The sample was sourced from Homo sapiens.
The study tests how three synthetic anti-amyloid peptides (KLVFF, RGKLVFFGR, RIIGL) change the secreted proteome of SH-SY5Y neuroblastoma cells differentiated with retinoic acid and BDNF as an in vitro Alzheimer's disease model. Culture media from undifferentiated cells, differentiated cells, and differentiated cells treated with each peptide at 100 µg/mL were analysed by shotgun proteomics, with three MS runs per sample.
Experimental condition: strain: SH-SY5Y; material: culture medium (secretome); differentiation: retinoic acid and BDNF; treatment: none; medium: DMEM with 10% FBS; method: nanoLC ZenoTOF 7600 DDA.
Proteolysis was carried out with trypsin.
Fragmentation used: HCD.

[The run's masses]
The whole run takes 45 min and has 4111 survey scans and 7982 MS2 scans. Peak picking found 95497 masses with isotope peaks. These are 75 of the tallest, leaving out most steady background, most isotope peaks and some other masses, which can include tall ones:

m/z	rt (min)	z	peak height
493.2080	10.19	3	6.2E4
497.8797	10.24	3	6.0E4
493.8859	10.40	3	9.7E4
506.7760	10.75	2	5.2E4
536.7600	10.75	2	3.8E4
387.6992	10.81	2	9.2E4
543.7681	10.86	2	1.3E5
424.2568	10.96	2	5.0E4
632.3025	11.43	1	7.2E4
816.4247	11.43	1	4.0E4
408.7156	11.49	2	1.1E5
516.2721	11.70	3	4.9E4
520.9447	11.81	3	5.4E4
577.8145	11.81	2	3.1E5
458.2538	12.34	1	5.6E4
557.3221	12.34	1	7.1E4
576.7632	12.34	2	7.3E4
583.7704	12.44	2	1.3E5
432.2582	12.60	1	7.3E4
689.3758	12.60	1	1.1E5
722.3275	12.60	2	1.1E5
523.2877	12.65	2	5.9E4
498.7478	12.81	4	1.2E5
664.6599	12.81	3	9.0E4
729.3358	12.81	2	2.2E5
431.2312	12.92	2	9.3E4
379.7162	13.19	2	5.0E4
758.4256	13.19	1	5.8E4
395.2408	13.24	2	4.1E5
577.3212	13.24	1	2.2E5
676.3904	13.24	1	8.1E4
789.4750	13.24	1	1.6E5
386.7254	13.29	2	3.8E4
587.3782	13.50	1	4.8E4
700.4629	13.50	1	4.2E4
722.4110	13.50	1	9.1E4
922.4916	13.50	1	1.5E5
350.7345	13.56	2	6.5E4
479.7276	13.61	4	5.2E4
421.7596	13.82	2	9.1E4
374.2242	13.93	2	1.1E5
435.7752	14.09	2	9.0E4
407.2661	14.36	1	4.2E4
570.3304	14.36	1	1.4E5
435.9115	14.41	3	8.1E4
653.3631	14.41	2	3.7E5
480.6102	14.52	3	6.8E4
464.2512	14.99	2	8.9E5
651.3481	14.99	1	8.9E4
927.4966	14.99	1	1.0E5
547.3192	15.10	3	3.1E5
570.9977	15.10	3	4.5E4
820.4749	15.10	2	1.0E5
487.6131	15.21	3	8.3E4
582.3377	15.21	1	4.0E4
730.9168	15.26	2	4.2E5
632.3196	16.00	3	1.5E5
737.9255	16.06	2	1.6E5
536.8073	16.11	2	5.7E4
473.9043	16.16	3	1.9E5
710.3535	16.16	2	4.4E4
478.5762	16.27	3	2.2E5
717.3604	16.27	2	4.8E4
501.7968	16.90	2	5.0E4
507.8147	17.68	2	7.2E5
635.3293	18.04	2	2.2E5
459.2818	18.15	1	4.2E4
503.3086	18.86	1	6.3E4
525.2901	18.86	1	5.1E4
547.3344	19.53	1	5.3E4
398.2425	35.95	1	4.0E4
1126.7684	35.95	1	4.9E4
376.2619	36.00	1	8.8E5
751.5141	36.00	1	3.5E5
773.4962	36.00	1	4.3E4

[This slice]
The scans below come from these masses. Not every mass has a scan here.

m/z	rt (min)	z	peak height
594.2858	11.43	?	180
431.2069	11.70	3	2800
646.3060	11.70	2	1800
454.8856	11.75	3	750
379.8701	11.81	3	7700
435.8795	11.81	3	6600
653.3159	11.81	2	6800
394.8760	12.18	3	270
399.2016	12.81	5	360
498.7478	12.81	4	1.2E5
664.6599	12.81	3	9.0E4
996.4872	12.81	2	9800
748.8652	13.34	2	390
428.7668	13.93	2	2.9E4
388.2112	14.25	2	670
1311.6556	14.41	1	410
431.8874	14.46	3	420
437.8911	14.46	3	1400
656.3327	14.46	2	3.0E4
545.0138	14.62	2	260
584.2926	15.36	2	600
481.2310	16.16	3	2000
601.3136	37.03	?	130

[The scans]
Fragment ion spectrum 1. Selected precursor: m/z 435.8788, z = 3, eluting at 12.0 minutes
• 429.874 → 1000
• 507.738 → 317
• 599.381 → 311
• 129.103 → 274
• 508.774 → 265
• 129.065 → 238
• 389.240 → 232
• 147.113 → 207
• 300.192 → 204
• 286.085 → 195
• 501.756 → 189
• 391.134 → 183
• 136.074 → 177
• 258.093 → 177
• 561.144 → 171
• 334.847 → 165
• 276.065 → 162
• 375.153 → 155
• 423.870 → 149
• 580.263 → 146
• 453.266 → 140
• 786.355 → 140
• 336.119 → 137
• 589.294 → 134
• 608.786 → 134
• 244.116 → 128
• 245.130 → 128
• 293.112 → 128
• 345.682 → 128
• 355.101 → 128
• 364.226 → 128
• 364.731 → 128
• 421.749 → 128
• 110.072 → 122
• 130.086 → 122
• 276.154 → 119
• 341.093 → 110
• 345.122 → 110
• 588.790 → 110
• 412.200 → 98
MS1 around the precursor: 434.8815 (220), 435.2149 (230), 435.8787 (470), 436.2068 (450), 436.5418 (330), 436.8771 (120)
Ions assigned:
- 429.874: prec-H2O+++
- 599.381: y5
- 129.103: y1-H2O
- 508.774: y8++
- 389.240: y3
- 147.113: y1
- 300.192: y5++
- 561.144: b4-H2O
- 580.263: b9++
- 589.294: y9++ iso1
- 130.086: y1-NH3
- 276.154: y2
- 345.122: b5-H2O++
- 588.790: y9++
Leading candidate: EC(cam)C(cam)EKPLLEK
Probability: 80%
Alternative assignments: EC(cam)C(pam)DKPLLEK (prob. 5%)
Different peptides fit this precursor.

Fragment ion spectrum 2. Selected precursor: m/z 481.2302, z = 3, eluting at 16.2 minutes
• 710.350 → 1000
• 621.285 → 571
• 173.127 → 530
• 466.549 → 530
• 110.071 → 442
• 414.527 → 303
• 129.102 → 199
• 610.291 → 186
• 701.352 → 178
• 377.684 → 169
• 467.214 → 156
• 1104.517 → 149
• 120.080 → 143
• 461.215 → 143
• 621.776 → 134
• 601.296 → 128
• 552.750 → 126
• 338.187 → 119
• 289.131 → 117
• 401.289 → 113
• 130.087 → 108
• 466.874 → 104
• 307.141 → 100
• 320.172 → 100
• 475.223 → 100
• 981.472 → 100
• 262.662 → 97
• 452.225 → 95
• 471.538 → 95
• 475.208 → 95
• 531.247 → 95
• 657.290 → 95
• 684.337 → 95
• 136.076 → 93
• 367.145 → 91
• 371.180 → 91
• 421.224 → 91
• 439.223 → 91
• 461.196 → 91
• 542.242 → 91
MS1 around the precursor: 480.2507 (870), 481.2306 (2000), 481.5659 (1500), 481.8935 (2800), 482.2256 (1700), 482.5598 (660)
Ions assigned:
- 621.285: y10++
- 173.127: a2
- 110.071: Imm-H
- 129.102: y1-H2O
- 1104.517: y9
- 120.080: Imm-F
- 552.750: y9++
- 338.187: b3
- 289.131: y2-H2O
- 130.087: y1-NH3
- 307.141: y2
- 320.172: b3-H2O
- 475.223: prec-H2O+++
- 421.224: b4-H2O
- 439.223: b4
Leading candidate: SLHTLFGDELC(cam)K, carrying a sodium ion in place of a proton (+21.982 Da) at an undetermined site
Probability: 40%
Alternative assignments: none

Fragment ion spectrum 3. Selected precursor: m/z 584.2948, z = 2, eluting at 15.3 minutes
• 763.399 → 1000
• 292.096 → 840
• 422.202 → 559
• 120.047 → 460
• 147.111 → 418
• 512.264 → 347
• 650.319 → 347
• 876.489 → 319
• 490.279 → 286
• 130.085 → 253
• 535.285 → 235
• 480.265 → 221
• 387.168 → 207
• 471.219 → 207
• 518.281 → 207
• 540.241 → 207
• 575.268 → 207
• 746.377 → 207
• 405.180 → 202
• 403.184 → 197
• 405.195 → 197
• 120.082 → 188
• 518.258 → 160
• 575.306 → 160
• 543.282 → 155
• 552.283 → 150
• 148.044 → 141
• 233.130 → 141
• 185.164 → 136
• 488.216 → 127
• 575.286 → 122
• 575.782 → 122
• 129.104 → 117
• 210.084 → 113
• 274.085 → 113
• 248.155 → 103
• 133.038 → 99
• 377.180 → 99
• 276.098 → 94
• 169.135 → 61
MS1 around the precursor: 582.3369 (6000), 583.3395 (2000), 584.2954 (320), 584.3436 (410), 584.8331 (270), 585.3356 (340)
Ions assigned:
- 763.399: y6
- 292.096: b3
- 422.202: y3
- 147.111: y1
- 512.264: y8++
- 650.319: y5
- 876.489: y7
- 130.085: y1-NH3
- 535.285: y4
- 480.265: y8-CH4SO++
- 387.168: b4-H2O
- 746.377: b7
- 405.180: b4
- 518.258: b5
- 575.286: prec-H2O++
- 575.782: prec-NH3++
- 129.104: y1-H2O
- 274.085: b3-H2O
Leading candidate: GSM(ox)ILDIC(pam)TK
Probability: 75%
Alternative assignments: none

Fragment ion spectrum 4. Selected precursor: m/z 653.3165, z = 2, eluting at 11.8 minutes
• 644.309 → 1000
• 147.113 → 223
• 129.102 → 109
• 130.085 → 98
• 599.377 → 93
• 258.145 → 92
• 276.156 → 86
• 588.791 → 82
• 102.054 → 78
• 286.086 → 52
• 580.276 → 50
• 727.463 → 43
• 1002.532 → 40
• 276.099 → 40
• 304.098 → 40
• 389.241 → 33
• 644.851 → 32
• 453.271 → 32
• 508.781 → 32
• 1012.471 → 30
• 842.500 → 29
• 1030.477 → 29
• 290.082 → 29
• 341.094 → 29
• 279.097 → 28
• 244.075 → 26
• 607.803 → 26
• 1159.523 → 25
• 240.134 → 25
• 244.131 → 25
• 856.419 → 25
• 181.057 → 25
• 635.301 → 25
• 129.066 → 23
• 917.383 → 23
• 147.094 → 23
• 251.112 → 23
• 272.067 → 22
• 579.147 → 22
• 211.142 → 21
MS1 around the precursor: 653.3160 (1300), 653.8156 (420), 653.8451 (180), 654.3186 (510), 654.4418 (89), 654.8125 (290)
Ions assigned:
- 644.309: prec-H2O++
- 147.113: y1
- 129.102: y1-H2O
- 130.085: y1-NH3
- 599.377: y5
- 258.145: y2-H2O
- 276.156: y2
- 588.791: y9++
- 102.054: a1
- 580.276: y9-NH3++
- 727.463: y6
- 389.241: y3
- 453.271: internal PLLE
- 508.781: y8++
- 1012.471: b8-H2O
- 1030.477: b8
- 290.082: b2
- 1159.523: b9
- 917.383: b7
- 272.067: b2-H2O
- 579.147: b4
Leading candidate: EC(cam)C(cam)EKPLLEK
Probability: 99%
Alternative assignments: none

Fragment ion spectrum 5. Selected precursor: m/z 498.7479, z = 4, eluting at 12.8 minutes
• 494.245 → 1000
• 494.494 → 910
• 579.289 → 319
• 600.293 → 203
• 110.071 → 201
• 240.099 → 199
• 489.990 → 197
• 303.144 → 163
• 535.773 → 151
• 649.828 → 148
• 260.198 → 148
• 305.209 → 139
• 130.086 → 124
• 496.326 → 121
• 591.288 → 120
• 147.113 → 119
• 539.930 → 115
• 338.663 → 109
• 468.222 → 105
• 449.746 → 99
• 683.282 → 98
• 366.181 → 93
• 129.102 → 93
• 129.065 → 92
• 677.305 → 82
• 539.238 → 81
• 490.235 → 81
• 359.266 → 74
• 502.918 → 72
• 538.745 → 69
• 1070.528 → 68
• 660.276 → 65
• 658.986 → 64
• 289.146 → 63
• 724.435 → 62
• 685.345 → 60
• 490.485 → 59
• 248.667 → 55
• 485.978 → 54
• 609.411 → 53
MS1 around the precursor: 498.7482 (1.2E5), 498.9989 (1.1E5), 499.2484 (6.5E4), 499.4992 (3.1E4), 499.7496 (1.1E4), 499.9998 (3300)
Ions assigned:
- 494.245: prec-H2O++++
- 494.494: prec-NH3++++
- 579.289: y15+++
- 600.293: y10++
- 110.071: Imm-H
- 240.099: b2-NH3
- 303.144: b5-H2O++
- 535.773: y9++
- 649.828: y11++
- 260.198: y2
- 305.209: y5++
- 130.086: y1-NH3
- 496.326: y4
- 591.288: y10-H2O++
- 147.113: y1
- 338.663: b6-H2O++
- 468.222: b4-H2O
- 449.746: y7++
- 683.282: b12-H2O++
- 366.181: internal DIH
- 129.102: y1-H2O
- 677.305: b6-NH3
- 539.238: b10-NH3++
- 490.235: b9++
- 359.266: y3
- 502.918: y13+++
- 538.745: b10-H2O++
- 1070.528: y9
- 724.435: y6
- 685.345: y12++
- 248.667: y4++
- 609.411: y5
Leading candidate: QQTQHAVEGDC(pam)DIHVLK
Probability: 90%
Alternative assignments: none

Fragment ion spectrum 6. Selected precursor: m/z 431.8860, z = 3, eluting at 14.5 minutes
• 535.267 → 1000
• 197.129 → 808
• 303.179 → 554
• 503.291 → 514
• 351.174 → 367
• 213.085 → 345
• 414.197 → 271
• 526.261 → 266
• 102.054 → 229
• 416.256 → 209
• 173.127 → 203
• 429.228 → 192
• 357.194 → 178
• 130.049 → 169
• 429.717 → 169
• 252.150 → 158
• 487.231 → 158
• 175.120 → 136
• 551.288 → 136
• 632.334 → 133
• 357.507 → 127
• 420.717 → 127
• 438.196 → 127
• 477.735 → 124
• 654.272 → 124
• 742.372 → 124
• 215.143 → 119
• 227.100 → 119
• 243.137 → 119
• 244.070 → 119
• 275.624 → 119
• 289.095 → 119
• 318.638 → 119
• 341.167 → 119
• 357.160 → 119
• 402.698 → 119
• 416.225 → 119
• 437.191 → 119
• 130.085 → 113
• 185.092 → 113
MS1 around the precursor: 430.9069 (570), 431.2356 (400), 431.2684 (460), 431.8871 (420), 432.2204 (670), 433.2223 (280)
Ions assigned: no ion series assigned
Leading candidate: no confident match

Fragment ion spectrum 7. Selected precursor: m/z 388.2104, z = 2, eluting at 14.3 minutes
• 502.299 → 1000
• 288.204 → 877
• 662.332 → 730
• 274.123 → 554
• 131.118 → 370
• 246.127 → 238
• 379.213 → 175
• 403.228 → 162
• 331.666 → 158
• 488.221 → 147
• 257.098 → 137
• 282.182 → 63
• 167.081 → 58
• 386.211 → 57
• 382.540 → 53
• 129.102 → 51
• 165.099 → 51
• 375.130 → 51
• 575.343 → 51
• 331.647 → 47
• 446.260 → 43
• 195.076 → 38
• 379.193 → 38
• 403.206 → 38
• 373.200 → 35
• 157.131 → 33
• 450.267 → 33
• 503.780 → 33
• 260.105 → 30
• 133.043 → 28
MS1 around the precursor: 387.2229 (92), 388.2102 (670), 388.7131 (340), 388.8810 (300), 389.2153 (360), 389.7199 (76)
Ions assigned:
- 502.299: y4
- 288.204: y2
- 274.123: b3
- 246.127: a3
- 403.228: y3
- 488.221: b5
Leading candidate: MAAVDIR
Probability: 75%
Alternative assignments: none

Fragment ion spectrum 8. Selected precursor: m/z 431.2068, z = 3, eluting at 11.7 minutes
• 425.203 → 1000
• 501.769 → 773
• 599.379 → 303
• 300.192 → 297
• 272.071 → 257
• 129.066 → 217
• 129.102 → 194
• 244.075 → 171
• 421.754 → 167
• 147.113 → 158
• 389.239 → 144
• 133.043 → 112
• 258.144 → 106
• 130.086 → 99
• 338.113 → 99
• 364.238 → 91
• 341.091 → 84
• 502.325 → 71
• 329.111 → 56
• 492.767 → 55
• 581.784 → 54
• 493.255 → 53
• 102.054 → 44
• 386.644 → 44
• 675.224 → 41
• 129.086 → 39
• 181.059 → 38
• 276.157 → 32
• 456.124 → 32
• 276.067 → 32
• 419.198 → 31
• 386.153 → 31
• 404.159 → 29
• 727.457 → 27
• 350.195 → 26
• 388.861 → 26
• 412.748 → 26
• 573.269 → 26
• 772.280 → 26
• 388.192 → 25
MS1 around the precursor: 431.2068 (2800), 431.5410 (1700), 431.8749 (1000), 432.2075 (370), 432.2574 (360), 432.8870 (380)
Ions assigned:
- 425.203: prec-H2O+++
- 501.769: y8++
- 599.379: y5
- 300.192: y5++
- 272.071: b2-H2O
- 129.102: y1-H2O
- 421.754: y7++
- 147.113: y1
- 389.239: y3
- 133.043: Imm-C(cam)
- 258.144: y2-H2O
- 130.086: y1-NH3
- 338.113: b5-H2O++
- 364.238: y6++
- 502.325: y4
- 492.767: y8-H2O++
- 581.784: y9++
- 493.255: y8-NH3++
- 102.054: a1
- 386.644: b6-H2O++
- 675.224: b5-H2O
- 276.157: y2
- 276.067: internal C(cam)D
- 404.159: internal C(cam)DK
- 412.748: y7-H2O++
- 573.269: y9-NH3++
- 772.280: b6-H2O
- 388.192: y9+++
Leading candidate: EC(cam)C(cam)DKPLLEK
Probability: 99%
Alternative assignments: none

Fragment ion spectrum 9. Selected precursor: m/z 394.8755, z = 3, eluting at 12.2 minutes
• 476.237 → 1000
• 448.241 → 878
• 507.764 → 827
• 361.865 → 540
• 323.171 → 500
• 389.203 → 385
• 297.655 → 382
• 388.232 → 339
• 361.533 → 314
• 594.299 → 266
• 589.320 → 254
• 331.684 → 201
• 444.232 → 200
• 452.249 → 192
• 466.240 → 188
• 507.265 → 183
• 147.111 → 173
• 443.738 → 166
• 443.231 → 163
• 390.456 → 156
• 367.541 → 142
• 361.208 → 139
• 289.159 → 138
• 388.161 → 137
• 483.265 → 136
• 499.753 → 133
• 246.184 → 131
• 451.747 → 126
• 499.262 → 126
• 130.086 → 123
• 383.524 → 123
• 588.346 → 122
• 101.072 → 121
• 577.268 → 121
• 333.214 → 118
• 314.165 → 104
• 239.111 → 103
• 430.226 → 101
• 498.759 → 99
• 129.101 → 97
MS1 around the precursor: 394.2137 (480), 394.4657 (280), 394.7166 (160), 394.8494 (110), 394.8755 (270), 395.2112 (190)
Ions assigned:
- 476.237: y4
- 389.203: prec-NH3+++
- 297.655: b5++
- 594.299: b5
- 589.320: y5
- 466.240: b4
- 147.111: y1
- 361.208: y3
- 246.184: y2
- 130.086: y1-NH3
- 101.072: Imm-Q
- 577.268: b5-NH3
- 239.111: b2
- 129.101: y1-H2O
Leading candidate: HTLNQIDS(fo)VK
Probability: 75%
Alternative assignments: none

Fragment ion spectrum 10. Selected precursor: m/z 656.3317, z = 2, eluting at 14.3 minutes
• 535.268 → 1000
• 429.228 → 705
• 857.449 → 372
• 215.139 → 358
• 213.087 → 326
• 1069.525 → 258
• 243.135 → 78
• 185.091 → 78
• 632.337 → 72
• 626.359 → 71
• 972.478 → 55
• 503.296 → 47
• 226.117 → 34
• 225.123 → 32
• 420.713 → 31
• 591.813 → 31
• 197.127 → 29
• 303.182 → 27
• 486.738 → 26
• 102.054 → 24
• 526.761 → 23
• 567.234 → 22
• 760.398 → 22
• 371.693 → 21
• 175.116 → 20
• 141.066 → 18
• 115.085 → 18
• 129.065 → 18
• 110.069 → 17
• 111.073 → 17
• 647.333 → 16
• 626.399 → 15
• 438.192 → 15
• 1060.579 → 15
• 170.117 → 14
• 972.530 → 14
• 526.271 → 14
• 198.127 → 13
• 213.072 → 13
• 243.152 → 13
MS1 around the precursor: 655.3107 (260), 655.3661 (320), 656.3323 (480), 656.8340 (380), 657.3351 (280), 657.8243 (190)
Ions assigned:
- 535.268: y9++
- 429.228: y7++
- 857.449: y7
- 215.139: a2
- 213.087: internal PD
- 1069.525: y9
- 243.135: b2
- 185.091: internal PD-CO
- 632.337: y5
- 972.478: y8
- 503.296: y4
- 226.117: internal PQ
- 225.123: b2-H2O
- 420.713: y7-NH3++
- 591.813: y10++
- 303.182: y2
- 486.738: y8++
- 102.054: a1
- 526.761: y9-NH3++
- 760.398: y6
- 371.693: y6-H2O++
- 175.116: y1
- 647.333: prec-H2O++
- 526.271: y9-H2O++
Leading candidate: ELPDPQESIQR
Probability: 99%
Alternative assignments: none

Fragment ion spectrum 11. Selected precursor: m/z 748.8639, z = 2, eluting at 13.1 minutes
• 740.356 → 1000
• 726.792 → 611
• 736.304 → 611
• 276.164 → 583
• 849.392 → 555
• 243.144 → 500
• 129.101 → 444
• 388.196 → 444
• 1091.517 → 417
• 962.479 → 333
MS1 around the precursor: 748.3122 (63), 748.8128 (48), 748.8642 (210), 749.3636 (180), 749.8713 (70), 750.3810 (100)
Ions assigned: no ion series assigned
Leading candidate: no peptide assigned

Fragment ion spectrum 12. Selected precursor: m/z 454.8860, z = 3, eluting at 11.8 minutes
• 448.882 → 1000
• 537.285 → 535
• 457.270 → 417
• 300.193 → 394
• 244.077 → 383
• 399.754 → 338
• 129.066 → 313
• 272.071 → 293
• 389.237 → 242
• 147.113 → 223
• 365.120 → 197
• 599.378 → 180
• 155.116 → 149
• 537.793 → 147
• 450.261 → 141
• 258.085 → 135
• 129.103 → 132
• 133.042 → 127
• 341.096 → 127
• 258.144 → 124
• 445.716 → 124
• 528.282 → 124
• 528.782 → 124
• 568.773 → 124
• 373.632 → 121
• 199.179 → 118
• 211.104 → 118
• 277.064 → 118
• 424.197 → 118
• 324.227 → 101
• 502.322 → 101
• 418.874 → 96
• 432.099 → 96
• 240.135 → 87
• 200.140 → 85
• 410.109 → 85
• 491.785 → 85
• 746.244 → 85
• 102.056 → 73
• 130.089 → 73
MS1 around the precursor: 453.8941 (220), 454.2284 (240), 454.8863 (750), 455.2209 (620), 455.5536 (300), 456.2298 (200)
Ions assigned:
- 448.882: prec-H2O+++
- 537.285: y8++
- 457.270: y7++
- 300.193: y5++
- 272.071: b2-H2O
- 389.237: y3
- 147.113: y1
- 599.378: y5
- 129.103: y1-H2O
- 133.042: Imm-C(cam)
- 258.144: y2-H2O
- 528.282: y8-H2O++
- 528.782: y8-NH3++
- 373.632: b5-H2O++
- 324.227: internal PLL
- 502.322: y4
- 432.099: b3-H2O
- 102.056: a1
- 130.089: y1-NH3
Leading candidate: EC(cam)C(cam)EK(cam)PLLEK
Probability: 45%
Alternative assignments: EC(cam)C(cam)E(cam)KPLLEK (prob. 30%)
Too few site-determining ions to place the modification firmly.

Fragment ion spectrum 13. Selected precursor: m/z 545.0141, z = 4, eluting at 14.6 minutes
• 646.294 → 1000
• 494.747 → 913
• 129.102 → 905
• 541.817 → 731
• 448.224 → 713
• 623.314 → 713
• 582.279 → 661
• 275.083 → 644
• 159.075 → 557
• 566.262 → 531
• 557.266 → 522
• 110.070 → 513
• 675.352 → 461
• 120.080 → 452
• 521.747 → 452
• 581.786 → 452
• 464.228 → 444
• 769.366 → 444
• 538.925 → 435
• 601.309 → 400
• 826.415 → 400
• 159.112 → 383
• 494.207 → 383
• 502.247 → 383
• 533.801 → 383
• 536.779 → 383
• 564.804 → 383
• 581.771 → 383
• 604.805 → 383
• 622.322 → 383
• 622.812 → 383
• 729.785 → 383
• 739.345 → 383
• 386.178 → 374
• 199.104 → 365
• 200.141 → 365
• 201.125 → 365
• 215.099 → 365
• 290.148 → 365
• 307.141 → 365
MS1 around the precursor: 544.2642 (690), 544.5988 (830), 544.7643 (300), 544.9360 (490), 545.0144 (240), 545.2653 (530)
Ions assigned:
- 646.294: y12++
- 494.747: y9++
- 129.102: y1-H2O
- 110.070: Imm-H
- 120.080: Imm-F
- 464.228: y13+++
- 769.366: b8-H2O
- 826.415: y7-H2O
- 581.771: y11++
- 739.345: y14++
- 386.178: b3
Leading candidate: HTFSGVASVESSSGEAFH(cam)VGK
Probability: 25%
Alternative assignments: HTFSGVASVESSSGE(cam)AFHVGK (prob. 15%)
Too few site-determining ions to place the modification firmly.

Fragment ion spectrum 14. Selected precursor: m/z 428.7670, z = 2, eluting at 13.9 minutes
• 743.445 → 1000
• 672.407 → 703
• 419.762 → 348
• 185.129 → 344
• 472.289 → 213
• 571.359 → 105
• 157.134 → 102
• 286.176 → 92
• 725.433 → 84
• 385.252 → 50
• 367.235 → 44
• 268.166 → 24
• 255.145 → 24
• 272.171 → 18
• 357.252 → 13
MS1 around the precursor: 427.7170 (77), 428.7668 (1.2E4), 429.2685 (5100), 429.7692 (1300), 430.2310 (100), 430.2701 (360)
Ions assigned:
- 743.445: y7
- 672.407: y6
- 419.762: prec-H2O++
- 185.129: b2
- 472.289: y4
- 157.134: a2
- 725.433: y7-H2O
- 367.235: b4-H2O
- 255.145: y2-NH3
- 272.171: y2
Leading candidate: LASLLSPR
Probability: 80%
Alternative assignments: none

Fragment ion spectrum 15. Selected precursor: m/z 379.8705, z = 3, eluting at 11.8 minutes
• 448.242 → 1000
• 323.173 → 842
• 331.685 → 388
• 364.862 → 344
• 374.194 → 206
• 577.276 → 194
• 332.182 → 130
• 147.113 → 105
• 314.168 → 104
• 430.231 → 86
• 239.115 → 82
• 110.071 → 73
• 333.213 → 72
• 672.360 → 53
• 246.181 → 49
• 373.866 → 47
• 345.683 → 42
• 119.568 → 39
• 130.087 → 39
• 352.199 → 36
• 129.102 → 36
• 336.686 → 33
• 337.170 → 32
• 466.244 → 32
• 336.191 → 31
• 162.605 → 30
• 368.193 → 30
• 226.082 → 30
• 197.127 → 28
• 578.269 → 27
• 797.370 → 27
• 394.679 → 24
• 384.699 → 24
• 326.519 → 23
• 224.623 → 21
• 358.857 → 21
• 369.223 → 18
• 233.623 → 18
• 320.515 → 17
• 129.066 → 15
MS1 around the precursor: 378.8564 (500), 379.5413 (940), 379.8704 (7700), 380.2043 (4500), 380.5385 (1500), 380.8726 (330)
Ions assigned:
- 448.242: y4
- 374.194: prec-NH3+++
- 577.276: b5
- 147.113: y1
- 430.231: y4-H2O
- 239.115: b2
- 110.071: Imm-H
- 333.213: y3
- 672.360: y6
- 246.181: y2
- 373.866: prec-H2O+++
- 345.683: b6++
- 130.087: y1-NH3
- 352.199: b3
- 129.102: y1-H2O
- 336.686: y6++
- 337.170: b6-NH3++
- 466.244: b4
- 226.082: internal NQ(-nh3)
- 394.679: b7-NH3++
- 384.699: y7-H2O++
- 224.623: y4++
- 233.623: b4++
Leading candidate: HTLNQ(-nh3)IDSVK
Probability: 75%
Alternative assignments: none

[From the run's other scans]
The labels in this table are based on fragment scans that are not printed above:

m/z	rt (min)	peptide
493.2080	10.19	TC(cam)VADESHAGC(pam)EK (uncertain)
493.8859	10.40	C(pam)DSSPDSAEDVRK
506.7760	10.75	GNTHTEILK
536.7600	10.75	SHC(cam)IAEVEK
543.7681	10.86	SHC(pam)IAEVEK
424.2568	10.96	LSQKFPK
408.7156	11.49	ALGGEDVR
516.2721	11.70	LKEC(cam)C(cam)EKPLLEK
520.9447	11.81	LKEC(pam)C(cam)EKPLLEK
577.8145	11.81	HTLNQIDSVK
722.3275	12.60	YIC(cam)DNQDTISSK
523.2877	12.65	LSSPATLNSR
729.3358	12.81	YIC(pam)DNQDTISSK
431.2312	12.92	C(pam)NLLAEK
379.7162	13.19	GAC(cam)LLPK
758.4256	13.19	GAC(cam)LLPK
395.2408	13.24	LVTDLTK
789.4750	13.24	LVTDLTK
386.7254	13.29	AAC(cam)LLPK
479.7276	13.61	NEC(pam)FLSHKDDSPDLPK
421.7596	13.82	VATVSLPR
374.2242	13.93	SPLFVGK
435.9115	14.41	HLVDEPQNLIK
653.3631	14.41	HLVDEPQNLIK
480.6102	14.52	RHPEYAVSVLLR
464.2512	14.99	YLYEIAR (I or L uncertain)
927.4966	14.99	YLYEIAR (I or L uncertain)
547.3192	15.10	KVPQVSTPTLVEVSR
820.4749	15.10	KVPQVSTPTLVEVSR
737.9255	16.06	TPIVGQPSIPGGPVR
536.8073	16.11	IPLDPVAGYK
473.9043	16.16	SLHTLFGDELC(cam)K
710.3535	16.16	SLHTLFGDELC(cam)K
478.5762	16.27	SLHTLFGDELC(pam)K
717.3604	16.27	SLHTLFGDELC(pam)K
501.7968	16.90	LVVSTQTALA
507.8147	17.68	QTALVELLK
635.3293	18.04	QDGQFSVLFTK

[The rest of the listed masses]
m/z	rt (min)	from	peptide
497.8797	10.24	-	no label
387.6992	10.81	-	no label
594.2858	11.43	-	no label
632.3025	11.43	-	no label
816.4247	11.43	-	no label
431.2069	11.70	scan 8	EC(cam)C(cam)DKPLLEK
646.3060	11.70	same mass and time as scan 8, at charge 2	EC(cam)C(cam)DKPLLEK
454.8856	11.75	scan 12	EC(cam)C(cam)EK(cam)PLLEK (only a guess)
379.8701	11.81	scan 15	HTLNQ(-nh3)IDSVK (uncertain)
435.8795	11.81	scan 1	EC(cam)C(cam)EKPLLEK (uncertain)
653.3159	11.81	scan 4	EC(cam)C(cam)EKPLLEK
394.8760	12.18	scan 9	HTLNQIDS(fo)VK (uncertain)
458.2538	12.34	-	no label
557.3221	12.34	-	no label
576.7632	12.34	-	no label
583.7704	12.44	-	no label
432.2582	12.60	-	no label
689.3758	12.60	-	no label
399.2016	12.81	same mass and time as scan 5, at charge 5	QQTQHAVEGDC(pam)DIHVLK
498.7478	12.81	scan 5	QQTQHAVEGDC(pam)DIHVLK
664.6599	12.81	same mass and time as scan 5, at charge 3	QQTQHAVEGDC(pam)DIHVLK
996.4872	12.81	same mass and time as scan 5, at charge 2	QQTQHAVEGDC(pam)DIHVLK
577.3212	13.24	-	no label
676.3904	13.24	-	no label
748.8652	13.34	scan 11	no label
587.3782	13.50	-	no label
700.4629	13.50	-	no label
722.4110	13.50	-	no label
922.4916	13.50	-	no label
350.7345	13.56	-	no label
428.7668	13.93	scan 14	LASLLSPR (uncertain)
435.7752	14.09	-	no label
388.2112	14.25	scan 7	MAAVDIR (uncertain)
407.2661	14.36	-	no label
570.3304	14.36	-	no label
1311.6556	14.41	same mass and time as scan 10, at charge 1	ELPDPQESIQR
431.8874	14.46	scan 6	no label
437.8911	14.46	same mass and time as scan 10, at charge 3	ELPDPQESIQR
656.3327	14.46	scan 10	ELPDPQESIQR
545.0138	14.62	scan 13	HTFSGVASVESSSGEAFH(cam)VGK (only a guess)
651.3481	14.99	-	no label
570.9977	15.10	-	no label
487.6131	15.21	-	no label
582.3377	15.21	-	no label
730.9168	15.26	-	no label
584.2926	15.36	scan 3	GSM(ox)ILDIC(pam)TK (uncertain)
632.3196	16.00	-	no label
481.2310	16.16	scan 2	SLHTLFGDELC(cam)K and a sodium ion in place of a proton (+21.982 Da), position not fixed by the fragments (only a guess)
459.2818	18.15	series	probably a PEG-type polymer or detergent, in a series 44.026 Da apart in neutral mass
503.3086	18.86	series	probably a PEG-type polymer or detergent, in a series 44.026 Da apart in neutral mass
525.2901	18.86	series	probably a PEG-type polymer or detergent, in a series 44.026 Da apart in neutral mass
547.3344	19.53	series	probably a PEG-type polymer or detergent, in a series 44.026 Da apart in neutral mass
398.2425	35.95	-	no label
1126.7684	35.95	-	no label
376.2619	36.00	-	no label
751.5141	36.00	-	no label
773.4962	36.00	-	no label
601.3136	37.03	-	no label